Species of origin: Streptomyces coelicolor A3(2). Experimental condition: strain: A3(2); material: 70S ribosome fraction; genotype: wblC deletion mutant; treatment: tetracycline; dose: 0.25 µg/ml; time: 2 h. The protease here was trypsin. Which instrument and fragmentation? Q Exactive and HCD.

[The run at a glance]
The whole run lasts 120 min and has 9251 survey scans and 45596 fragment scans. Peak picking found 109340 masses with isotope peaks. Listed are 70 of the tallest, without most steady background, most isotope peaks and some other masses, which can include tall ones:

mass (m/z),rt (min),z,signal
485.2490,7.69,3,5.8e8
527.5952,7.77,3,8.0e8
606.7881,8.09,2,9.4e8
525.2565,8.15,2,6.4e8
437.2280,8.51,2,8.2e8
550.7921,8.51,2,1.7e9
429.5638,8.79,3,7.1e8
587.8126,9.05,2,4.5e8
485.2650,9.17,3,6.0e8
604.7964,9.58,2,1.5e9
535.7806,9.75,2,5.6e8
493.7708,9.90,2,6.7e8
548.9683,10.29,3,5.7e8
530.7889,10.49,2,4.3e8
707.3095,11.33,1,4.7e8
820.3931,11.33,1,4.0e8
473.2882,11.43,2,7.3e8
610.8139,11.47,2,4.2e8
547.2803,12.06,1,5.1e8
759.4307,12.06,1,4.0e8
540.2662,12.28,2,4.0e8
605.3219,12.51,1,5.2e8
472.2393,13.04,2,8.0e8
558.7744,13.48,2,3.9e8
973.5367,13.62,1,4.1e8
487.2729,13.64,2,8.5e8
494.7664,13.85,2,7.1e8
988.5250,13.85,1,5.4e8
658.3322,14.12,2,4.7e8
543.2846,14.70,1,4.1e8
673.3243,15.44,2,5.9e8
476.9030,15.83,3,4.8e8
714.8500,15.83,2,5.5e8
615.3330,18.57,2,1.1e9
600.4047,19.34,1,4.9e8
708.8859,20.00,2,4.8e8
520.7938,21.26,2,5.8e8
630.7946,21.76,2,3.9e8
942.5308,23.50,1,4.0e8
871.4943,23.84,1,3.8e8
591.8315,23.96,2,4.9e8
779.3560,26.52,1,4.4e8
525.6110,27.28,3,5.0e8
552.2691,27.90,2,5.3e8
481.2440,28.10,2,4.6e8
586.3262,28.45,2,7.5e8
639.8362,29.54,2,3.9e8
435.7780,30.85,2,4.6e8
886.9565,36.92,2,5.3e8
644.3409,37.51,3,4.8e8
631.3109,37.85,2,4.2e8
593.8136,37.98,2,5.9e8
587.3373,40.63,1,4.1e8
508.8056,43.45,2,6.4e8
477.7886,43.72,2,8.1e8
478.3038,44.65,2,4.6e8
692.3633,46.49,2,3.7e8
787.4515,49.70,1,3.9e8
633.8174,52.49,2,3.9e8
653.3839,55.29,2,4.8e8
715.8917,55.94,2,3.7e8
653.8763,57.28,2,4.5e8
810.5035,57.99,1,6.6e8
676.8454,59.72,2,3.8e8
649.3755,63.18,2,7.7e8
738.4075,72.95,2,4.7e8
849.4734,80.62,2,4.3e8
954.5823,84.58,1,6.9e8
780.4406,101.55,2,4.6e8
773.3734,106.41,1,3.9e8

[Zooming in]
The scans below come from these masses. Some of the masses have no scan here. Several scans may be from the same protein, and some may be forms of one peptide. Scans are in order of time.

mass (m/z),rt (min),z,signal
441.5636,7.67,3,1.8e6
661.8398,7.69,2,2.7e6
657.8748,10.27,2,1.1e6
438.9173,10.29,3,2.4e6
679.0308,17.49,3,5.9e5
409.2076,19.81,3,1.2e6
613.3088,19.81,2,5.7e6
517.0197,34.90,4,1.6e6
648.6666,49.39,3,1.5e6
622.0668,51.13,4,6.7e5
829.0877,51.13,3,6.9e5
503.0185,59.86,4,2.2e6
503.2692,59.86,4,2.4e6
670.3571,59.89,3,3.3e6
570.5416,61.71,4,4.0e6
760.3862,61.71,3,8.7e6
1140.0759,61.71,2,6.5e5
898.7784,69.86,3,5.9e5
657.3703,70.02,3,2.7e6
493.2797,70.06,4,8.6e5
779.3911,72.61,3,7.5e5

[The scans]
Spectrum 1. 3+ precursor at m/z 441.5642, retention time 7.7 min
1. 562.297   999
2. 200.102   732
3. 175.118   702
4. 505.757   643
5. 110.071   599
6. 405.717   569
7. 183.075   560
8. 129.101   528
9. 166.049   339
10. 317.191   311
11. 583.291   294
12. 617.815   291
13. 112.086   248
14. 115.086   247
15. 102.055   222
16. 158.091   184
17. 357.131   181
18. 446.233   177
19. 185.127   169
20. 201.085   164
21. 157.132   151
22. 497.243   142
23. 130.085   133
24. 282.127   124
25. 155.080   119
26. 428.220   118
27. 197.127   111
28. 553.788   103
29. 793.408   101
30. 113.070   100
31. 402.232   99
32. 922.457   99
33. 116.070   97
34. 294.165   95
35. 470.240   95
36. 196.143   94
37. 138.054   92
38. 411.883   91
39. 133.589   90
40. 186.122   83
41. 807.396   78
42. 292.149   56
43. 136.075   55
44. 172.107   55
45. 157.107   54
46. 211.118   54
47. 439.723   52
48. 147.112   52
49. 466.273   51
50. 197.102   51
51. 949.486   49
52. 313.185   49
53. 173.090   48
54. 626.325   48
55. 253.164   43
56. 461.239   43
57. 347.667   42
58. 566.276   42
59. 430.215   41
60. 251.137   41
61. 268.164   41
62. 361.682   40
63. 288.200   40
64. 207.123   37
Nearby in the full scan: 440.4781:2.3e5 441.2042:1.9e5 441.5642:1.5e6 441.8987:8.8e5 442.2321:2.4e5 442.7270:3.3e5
Fragment annotation:
m/z 175.12: y1 +R
m/z 317.19: y3 +AA
m/z 446.23: y4 +E
m/z 583.29: y5 +H
m/z 292.15: y5^2
m/z 405.72: y7^2 +AR
m/z 470.24: y8^2 +E
m/z 505.76: y9^2 +A
m/z 562.30: y10^2 +L
m/z 626.33: y11^2 +Q
m/z 200.10: b2 +AQ
m/z 313.19: b3 +L
m/z 157.11: y1-H2O
m/z 158.09: y1-NH3
m/z 428.22: y4-H2O
m/z 361.68: y6-NH3^2
m/z 793.41: y7-NH3
m/z 497.24: y9-NH3^2
m/z 553.79: y10-NH3^2
m/z 617.82: y11-NH3^2
m/z 183.08: b2-NH3
m/z 566.28: b11-NH3^2
m/z 172.11: a2
m/z 157.13: int(LA-CO)
m/z 173.09: int(AE-CO)
m/z 185.13: int(LA)
m/z 201.09: int(AE)
m/z 294.17: int(RH)
m/z 102.06: immonium E
m/z 110.07: immonium H
m/z 112.09: immonium R-NH3
Match: AQLAEARHEAAR
Conf.: 90%

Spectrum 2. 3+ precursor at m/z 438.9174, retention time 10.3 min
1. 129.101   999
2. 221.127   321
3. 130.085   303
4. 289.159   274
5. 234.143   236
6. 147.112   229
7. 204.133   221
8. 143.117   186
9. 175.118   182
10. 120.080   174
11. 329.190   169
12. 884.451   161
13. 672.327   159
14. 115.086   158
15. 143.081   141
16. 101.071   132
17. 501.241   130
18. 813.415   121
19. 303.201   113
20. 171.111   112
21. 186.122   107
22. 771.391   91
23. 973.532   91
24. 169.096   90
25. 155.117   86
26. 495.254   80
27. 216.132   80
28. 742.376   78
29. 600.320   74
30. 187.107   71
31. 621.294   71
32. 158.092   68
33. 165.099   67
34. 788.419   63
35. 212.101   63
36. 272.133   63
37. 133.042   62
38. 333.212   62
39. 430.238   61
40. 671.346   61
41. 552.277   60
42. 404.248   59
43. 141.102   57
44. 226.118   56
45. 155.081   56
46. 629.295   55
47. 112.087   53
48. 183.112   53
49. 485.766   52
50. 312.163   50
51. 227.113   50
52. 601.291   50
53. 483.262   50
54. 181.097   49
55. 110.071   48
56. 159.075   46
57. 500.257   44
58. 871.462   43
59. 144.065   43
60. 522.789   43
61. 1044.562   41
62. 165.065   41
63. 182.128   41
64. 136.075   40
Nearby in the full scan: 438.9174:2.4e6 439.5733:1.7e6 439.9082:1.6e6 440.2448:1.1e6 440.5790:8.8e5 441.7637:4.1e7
Fragment annotation:
m/z 147.11: y1 +K
m/z 204.13: y2 +G
m/z 303.20: y3 +V
m/z 973.53: y9
m/z 1044.56: y10 +A
m/z 522.79: y10^2
m/z 129.10: y1-H2O
m/z 130.09: y1-NH3
m/z 186.12: y2-H2O
m/z 187.11: y2-NH3
m/z 182.13: b2-H2O
m/z 183.11: b2-NH3
m/z 101.07: immonium Q
m/z 112.09: immonium R-NH3
Match: KAAASALRQDVGK
Conf.: 90%

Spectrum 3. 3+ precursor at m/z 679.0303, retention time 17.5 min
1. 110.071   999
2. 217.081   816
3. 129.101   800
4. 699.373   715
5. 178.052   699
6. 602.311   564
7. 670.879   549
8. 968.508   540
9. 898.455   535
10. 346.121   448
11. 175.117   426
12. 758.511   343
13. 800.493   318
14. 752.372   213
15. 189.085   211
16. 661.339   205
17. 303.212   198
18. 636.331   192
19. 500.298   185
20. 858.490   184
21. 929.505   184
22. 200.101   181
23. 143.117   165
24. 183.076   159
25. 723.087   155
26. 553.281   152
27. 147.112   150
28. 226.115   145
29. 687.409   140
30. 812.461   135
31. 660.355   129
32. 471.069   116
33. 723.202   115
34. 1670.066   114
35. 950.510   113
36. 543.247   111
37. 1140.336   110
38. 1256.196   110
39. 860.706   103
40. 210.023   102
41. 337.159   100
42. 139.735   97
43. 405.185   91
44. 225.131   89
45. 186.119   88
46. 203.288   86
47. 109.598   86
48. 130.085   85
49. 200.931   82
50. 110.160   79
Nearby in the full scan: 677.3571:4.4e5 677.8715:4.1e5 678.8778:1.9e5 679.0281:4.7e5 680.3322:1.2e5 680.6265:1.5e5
Fragment annotation:
m/z 147.11: y1 +K
m/z 303.21: y2 +R
m/z 929.51: y8
m/z 543.25: b4
m/z 968.51: b9
m/z 553.28: b10^2 +H
m/z 129.10: y1-H2O
m/z 130.09: y1-NH3
m/z 200.10: int(AAG)
m/z 337.16: int(HAQ)
m/z 110.07: immonium H
Match: QREEIIAAGHAQIQADRK isolated at M+1
Conf.: 90%

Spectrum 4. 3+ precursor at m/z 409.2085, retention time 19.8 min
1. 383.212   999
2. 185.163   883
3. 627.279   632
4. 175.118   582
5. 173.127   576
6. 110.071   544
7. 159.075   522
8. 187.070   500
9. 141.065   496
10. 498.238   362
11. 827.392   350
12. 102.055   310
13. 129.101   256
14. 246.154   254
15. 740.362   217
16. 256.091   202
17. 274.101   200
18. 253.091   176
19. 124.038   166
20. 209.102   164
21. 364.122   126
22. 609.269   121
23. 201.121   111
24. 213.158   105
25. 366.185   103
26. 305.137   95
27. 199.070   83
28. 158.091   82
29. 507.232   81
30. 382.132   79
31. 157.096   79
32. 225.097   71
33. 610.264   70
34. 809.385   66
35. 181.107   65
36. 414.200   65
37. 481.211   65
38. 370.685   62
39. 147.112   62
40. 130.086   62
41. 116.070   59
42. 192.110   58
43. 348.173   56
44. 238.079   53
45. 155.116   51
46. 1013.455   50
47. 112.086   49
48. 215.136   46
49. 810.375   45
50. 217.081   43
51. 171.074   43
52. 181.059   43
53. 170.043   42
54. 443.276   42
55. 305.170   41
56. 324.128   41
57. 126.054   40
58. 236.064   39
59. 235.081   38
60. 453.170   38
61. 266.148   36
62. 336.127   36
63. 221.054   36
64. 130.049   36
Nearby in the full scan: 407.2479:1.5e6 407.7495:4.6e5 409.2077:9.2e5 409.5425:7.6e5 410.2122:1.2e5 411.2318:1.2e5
Fragment annotation:
m/z 175.12: y1 +R
m/z 246.15: y2 +A
m/z 383.21: y3 +H
m/z 192.11: y3^2
m/z 498.24: y4 +D
m/z 627.28: y5 +E
m/z 740.36: y6 +L
m/z 370.69: y6^2
m/z 827.39: y7 +S
m/z 414.20: y7^2
m/z 1013.46: y9 +GE
m/z 507.23: y9^2
m/z 213.16: b2 +LV
m/z 158.09: y1-NH3
m/z 366.19: y3-NH3
m/z 481.21: y4-NH3
m/z 609.27: y5-H2O
m/z 305.14: y5-H2O^2
m/z 809.39: y7-H2O
m/z 185.16: a2
m/z 129.10: int(VG-CO)
m/z 157.10: int(VG)
m/z 159.08: int(GE-CO)
m/z 173.13: int(SL-CO)
m/z 181.11: int(HA-CO)
m/z 187.07: int(GE)
m/z 199.07: int(ES-H2O)
m/z 201.12: int(SL)
m/z 209.10: int(HA)
m/z 217.08: int(ES)
m/z 225.10: int(DH-CO)
m/z 253.09: int(DH)
m/z 256.09: int(GES-H2O)
m/z 274.10: int(GES)
m/z 324.13: int(DHA)
m/z 364.12: int(EDH-H2O)
m/z 382.13: int(EDH)
m/z 453.17: int(EDHA)
m/z 102.06: immonium E
m/z 110.07: immonium H
m/z 112.09: immonium R-NH3
Match: LVGESLEDHAR
Conf.: 99%

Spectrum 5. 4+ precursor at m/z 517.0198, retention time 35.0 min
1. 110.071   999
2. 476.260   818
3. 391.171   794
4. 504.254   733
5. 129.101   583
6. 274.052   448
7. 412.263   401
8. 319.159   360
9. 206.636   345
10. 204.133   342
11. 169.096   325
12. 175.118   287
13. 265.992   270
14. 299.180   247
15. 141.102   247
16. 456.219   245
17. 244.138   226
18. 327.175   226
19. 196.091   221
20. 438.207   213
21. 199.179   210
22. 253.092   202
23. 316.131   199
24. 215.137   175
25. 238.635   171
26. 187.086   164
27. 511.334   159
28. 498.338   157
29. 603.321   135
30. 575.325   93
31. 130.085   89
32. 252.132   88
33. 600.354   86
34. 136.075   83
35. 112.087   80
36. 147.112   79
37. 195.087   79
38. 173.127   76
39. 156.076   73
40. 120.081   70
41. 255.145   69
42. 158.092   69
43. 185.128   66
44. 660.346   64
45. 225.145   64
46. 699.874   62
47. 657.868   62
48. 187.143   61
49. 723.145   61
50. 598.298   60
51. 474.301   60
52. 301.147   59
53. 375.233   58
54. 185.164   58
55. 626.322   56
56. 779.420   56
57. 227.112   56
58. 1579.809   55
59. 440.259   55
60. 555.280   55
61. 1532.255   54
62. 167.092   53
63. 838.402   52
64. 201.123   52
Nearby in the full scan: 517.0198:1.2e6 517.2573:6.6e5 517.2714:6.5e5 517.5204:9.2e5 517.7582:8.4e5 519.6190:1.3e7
Fragment annotation: none
Match: not identified

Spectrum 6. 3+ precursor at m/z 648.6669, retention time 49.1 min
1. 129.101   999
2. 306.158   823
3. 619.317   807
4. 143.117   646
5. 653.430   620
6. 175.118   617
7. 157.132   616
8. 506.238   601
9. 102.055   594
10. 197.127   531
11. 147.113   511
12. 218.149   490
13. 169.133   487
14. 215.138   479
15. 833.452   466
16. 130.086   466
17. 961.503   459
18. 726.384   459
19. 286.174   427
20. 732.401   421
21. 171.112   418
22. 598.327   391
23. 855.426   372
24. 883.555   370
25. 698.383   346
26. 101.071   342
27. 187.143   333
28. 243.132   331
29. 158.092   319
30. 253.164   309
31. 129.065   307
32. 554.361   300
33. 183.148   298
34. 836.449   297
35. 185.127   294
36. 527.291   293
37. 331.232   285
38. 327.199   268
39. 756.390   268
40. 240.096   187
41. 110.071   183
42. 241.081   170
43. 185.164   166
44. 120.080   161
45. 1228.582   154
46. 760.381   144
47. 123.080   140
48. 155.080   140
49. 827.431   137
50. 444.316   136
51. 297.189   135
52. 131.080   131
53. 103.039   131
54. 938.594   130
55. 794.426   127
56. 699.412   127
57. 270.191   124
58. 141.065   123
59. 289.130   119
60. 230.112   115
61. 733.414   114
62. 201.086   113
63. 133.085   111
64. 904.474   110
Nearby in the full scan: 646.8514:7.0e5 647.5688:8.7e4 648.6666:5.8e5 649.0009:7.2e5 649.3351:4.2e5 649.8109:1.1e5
Fragment annotation:
m/z 175.12: y1 +R
m/z 306.16: y2 +M
m/z 506.24: y4 +AE
m/z 619.32: y5 +I
m/z 732.40: y6 +L
m/z 833.45: y7 +T
m/z 961.50: y9 +GA
m/z 270.19: b2 +LR
m/z 527.29: b4 +QE
m/z 598.33: b5 +A
m/z 726.38: b6 +Q
m/z 855.43: b7 +E
m/z 158.09: y1-NH3
m/z 289.13: y2-NH3
m/z 253.16: b2-NH3
m/z 827.43: a7
m/z 230.11: int(GAT)
m/z 286.17: int(ATL)
m/z 101.07: immonium Q
m/z 102.06: immonium E
Match: LRQEAQEQGATLIAEMR
Conf.: 99%

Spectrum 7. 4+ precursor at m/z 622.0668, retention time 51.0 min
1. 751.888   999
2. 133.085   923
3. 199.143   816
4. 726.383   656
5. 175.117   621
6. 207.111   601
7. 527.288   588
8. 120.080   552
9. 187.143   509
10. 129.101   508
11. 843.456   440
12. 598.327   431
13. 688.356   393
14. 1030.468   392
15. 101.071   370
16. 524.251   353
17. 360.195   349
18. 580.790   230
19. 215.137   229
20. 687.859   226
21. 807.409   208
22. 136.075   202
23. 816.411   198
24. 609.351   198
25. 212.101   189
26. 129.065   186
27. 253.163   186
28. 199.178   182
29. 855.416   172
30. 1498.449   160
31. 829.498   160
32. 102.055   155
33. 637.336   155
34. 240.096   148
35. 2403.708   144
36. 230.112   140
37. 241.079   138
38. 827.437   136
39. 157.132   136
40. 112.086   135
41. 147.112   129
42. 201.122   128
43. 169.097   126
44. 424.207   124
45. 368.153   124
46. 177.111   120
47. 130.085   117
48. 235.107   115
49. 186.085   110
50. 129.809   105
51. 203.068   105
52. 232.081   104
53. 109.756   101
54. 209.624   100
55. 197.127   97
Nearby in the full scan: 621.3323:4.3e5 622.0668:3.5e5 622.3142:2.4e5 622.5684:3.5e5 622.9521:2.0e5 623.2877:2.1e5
Compared with scan 6, this peptide measures about 541.26 Da heavier. The peaks in common include that scan's b4, b5, b6, b7 and y1.
Fragment annotation:
m/z 175.12: y1 +R
m/z 360.20: y3 +GQ
m/z 424.21: y7^2
m/z 524.25: y9^2 +AE
m/z 580.79: y10^2 +I
m/z 637.34: y11^2 +L
m/z 687.86: y12^2 +T
m/z 751.89: y14^2 +GA
m/z 527.29: b4
m/z 598.33: b5 +A
m/z 726.38: b6 +Q
m/z 855.42: b7 +E
m/z 1030.47: y9-NH3
m/z 807.41: y15-NH3^2
m/z 253.16: b2-NH3
m/z 212.10: int(GAT-H2O)
m/z 230.11: int(GAT)
m/z 101.07: immonium Q
m/z 102.06: immonium E
m/z 112.09: immonium R-NH3
Match: LRQEAQEQGATLIAEMRAEGQR
Conf.: 99%

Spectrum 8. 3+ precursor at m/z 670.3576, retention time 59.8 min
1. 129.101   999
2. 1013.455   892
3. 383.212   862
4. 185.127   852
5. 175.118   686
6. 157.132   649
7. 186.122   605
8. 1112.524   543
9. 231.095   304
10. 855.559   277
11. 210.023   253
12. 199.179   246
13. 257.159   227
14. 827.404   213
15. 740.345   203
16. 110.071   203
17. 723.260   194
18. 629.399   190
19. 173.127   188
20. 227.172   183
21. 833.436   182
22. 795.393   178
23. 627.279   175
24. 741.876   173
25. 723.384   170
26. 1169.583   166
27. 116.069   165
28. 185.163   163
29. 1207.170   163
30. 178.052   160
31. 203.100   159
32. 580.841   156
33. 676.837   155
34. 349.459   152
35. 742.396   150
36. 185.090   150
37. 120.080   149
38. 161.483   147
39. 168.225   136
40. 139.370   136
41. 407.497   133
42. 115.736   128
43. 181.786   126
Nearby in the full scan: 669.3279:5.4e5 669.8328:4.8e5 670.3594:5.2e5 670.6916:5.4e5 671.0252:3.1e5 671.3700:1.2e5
Relative to scan 4, the neutral mass is about 783.45 Da heavier. Shared peaks include that scan's y1, y3, y5 and y9.
Fragment annotation:
m/z 175.12: y1 +R
m/z 383.21: y3 +HA
m/z 627.28: y5 +ED
m/z 1013.46: y9
m/z 1112.52: y10 +V
m/z 185.13: b2 +LA
m/z 157.13: a2
m/z 186.12: int(GK)
m/z 203.10: int(TE-CO)
m/z 231.10: int(TE)
m/z 257.16: int(AGK)
m/z 110.07: immonium H
Match: LATELAGKLVGESLEDHAR
Conf.: 90%

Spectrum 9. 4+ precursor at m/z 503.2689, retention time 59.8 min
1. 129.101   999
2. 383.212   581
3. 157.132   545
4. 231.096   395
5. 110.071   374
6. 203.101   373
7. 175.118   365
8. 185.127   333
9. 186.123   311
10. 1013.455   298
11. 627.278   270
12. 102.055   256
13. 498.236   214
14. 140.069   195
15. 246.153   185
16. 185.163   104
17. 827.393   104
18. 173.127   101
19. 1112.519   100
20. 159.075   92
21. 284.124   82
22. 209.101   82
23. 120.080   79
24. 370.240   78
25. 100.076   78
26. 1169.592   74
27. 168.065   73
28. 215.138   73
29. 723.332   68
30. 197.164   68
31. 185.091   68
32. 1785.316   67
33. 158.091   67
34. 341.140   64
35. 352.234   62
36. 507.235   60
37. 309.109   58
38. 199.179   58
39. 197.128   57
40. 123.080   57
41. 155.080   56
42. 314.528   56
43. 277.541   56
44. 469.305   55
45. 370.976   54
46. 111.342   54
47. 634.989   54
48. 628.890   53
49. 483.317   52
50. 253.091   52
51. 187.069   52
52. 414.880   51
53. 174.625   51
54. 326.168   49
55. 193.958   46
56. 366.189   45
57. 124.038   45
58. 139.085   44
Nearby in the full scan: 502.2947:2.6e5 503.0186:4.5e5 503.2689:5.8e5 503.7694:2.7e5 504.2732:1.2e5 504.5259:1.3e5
Fragment annotation:
m/z 175.12: y1 +R
m/z 246.15: y2 +A
m/z 383.21: y3 +H
m/z 498.24: y4 +D
m/z 627.28: y5 +E
m/z 827.39: y7 +SL
m/z 1013.46: y9 +GE
m/z 507.24: y9^2
m/z 1112.52: y10 +V
m/z 185.13: b2 +LA
m/z 158.09: y1-NH3
m/z 366.19: y3-NH3
m/z 723.33: y6-NH3
m/z 157.13: a2
m/z 159.08: int(GE-CO)
m/z 186.12: int(GK)
m/z 187.07: int(GE)
m/z 203.10: int(TE-CO)
m/z 209.10: int(HA)
m/z 231.10: int(TE)
m/z 253.09: int(DH)
m/z 370.24: int(LAGK)
m/z 102.06: immonium E
m/z 110.07: immonium H
Match: LATELAGKLVGESLEDHAR isolated at M+1
Conf.: 99%

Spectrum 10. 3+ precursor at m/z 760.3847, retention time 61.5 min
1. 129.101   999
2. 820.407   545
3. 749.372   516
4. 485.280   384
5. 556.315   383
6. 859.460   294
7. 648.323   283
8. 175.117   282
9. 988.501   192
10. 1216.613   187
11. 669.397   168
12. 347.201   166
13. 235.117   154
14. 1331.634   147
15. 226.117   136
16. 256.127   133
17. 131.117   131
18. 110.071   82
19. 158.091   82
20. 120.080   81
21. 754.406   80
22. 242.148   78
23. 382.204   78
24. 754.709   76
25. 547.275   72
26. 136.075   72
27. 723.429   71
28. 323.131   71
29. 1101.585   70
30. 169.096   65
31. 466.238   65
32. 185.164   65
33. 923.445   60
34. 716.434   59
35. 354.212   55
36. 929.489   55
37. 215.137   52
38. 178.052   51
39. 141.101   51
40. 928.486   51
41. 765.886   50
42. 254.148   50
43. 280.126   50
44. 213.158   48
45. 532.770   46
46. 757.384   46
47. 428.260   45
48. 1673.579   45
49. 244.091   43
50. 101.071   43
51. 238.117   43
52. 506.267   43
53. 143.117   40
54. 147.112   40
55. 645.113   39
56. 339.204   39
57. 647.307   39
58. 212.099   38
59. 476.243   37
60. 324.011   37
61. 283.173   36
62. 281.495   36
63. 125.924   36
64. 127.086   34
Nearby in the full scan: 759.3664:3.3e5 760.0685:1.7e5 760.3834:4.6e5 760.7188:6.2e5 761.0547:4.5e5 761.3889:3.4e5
Fragment annotation:
m/z 175.12: y1 +R
m/z 347.20: y3 +AT
m/z 476.24: y4 +E
m/z 547.28: y5 +A
m/z 648.32: y6 +T
m/z 749.37: y7 +T
m/z 820.41: y8 +A
m/z 213.16: b2 +VI
m/z 859.46: b7
m/z 988.50: b8 +E
m/z 1101.59: b9 +L
m/z 1216.61: b10 +D
m/z 1331.63: b11 +D
m/z 765.89: b13^2 +KA
m/z 158.09: y1-NH3
m/z 466.24: y9-NH3^2
m/z 185.16: a2
m/z 754.71: prec-NH3^3
m/z 120.08: immonium F
Match: VIDRFLDELDDKATTAEATR
Conf.: 99%

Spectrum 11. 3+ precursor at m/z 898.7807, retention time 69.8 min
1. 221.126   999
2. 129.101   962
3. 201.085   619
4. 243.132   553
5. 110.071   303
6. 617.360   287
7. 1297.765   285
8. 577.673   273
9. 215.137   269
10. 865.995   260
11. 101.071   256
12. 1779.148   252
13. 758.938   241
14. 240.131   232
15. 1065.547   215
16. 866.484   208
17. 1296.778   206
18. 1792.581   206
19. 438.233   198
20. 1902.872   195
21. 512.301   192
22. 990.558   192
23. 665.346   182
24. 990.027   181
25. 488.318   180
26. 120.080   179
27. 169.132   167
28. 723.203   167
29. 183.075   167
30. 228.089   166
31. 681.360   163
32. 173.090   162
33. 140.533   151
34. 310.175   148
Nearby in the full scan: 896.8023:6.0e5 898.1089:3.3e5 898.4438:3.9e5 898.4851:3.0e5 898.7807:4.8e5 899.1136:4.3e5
Fragment annotation:
m/z 310.18: y2 +YK
m/z 438.23: y3 +Q
m/z 1065.55: y9
m/z 201.09: b2 +EA
m/z 129.10: y1-H2O
m/z 183.08: b2-H2O
m/z 173.09: a2
m/z 101.07: immonium Q
Match: EAIEGGIEKAEAAQTEAQSVLEQYK isolated at M+2
Conf.: 60%
Other candidates: another sequence or form, 40%

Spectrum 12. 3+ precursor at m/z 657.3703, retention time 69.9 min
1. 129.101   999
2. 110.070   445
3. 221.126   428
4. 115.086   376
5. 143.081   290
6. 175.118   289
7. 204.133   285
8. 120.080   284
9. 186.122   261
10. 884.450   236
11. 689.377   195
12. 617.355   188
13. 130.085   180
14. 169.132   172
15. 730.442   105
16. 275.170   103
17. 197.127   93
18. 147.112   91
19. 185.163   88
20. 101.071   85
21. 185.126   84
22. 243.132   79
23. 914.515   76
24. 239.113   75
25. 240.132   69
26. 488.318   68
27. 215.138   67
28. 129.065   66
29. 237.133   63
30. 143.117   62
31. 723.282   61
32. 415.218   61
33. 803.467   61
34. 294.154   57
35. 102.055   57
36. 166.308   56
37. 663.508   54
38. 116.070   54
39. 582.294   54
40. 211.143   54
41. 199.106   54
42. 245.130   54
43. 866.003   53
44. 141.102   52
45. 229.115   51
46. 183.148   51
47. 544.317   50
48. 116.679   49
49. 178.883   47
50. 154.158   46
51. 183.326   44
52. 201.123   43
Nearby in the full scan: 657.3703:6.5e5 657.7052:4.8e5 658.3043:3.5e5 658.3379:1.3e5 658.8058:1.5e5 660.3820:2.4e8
Fragment annotation:
m/z 147.11: y1 +K
m/z 204.13: y2 +G
m/z 275.17: y3 +A
m/z 689.38: y7
m/z 914.52: y18^2
m/z 143.08: b2 +AA
m/z 884.45: b9
m/z 129.10: y1-H2O
m/z 130.09: y1-NH3
m/z 115.09: a2
m/z 186.12: a3
m/z 415.22: int(LATE)
m/z 101.07: immonium Q
m/z 102.06: immonium E
Match: AAASALRQDVGKLATELAGK
Conf.: 90%

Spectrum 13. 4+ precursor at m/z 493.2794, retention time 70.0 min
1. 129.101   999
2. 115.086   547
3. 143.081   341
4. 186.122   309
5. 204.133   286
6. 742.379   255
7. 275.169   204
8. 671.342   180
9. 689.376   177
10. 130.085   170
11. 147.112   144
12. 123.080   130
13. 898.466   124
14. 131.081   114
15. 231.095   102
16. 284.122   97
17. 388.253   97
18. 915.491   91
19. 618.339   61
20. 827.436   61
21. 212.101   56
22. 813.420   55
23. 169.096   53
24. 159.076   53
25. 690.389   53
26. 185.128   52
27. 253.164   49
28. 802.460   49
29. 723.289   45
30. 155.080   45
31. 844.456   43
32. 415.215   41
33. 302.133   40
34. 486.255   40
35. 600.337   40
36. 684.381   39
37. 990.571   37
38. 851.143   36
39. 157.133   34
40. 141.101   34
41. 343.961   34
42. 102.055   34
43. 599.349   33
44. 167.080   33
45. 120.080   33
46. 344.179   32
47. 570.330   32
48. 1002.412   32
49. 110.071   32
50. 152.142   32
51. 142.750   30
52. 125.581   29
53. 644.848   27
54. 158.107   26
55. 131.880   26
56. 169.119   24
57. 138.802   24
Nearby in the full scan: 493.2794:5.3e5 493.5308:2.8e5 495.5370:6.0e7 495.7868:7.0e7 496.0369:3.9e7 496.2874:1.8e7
Same neutral mass as scan 12, at another charge and at about the same time. Recurring here: that scan's b2, y1, y2, y3 and y7.
Fragment annotation:
m/z 147.11: y1 +K
m/z 204.13: y2 +G
m/z 275.17: y3 +A
m/z 388.25: y4 +L
m/z 618.34: y6 +TE
m/z 689.38: y7 +A
m/z 802.46: y8 +L
m/z 143.08: b2 +AA
m/z 129.10: y1-H2O
m/z 130.09: y1-NH3
m/z 600.34: y6-H2O
m/z 115.09: a2
m/z 186.12: a3
m/z 131.08: int(AS-CO)
m/z 157.13: int(AL-CO)
m/z 159.08: int(AS)
m/z 185.13: int(AL)
m/z 231.10: int(TE)
m/z 284.12: int(ATE-H2O)
m/z 302.13: int(ATE)
m/z 344.18: int(TEL)
m/z 415.22: int(LATE)
m/z 102.06: immonium E
Match: AAASALRQDVGKLATELAGK
Conf.: 90%

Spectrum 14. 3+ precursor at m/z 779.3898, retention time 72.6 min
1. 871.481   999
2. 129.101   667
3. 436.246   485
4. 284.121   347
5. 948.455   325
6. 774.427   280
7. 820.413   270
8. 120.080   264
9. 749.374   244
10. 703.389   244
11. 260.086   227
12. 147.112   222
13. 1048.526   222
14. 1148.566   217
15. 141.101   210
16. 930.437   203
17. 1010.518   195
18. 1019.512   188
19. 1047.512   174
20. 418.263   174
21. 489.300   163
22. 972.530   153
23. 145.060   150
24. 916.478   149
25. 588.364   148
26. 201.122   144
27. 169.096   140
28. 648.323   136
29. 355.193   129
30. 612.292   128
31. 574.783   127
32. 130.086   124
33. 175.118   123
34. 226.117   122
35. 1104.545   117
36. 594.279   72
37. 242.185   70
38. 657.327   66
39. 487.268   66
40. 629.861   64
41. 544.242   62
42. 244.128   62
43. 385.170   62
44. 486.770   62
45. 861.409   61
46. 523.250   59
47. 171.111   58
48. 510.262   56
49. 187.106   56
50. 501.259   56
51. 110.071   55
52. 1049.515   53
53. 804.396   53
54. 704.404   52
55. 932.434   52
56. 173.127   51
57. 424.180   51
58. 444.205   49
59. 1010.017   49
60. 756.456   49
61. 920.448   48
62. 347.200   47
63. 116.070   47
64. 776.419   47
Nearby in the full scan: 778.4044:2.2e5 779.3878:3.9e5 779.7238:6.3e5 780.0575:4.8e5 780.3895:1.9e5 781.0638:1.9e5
Fragment annotation:
m/z 175.12: y1 +R
m/z 347.20: y3 +AT
m/z 648.32: y6 +TAE
m/z 749.37: y7 +T
m/z 820.41: y8 +A
m/z 916.48: b7
m/z 129.10: a1
m/z 242.19: a2
m/z 120.08: immonium F
Match: (cam)-VIDRFLDELDDKATTAEATR
Conf.: 30%
Other candidates: another sequence or form, 70%

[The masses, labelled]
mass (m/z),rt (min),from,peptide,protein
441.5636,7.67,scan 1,AQLAEARHEAAR,atpF
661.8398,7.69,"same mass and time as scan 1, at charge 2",AQLAEARHEAAR,atpF
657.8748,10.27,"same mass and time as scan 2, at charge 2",KAAASALRQDVGK,atpF
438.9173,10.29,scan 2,KAAASALRQDVGK,atpF
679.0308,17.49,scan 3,QREEIIAAGHAQIQADRK isolated at M+1,atpF
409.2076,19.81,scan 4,LVGESLEDHAR,atpF
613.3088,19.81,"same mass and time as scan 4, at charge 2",LVGESLEDHAR,atpF
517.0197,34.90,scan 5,not assigned,-
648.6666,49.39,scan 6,LRQEAQEQGATLIAEMR,atpF
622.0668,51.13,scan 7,LRQEAQEQGATLIAEMRAEGQR,atpF
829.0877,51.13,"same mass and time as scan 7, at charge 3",LRQEAQEQGATLIAEMRAEGQR,atpF
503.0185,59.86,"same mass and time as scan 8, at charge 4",LATELAGKLVGESLEDHAR,atpF
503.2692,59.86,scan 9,LATELAGKLVGESLEDHAR isolated at M+1,atpF
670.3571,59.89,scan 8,LATELAGKLVGESLEDHAR,atpF
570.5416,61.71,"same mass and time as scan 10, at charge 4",VIDRFLDELDDKATTAEATR,atpF
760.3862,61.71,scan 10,VIDRFLDELDDKATTAEATR,atpF
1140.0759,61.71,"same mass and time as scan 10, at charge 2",VIDRFLDELDDKATTAEATR,atpF
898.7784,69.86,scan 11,EAIEGGIEKAEAAQTEAQSVLEQYK isolated at M+2 (uncertain),"atpF, if the peptide is right"
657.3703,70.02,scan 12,AAASALRQDVGKLATELAGK,atpF
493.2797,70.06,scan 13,AAASALRQDVGKLATELAGK,atpF
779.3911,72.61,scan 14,(cam)-VIDRFLDELDDKATTAEATR (only a guess),"atpF, if the peptide is right"

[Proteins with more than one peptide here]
- Scans 1, 2, 3, 4, 6, 7, 8, 9, 10, 12 and 13: 9 peptides of ATP synthase subunit b (atpF, Q9K4D7). These scans cover residues 79-161 and 165-184 of its 184 residues. Scans 11 and 14 may belong here too.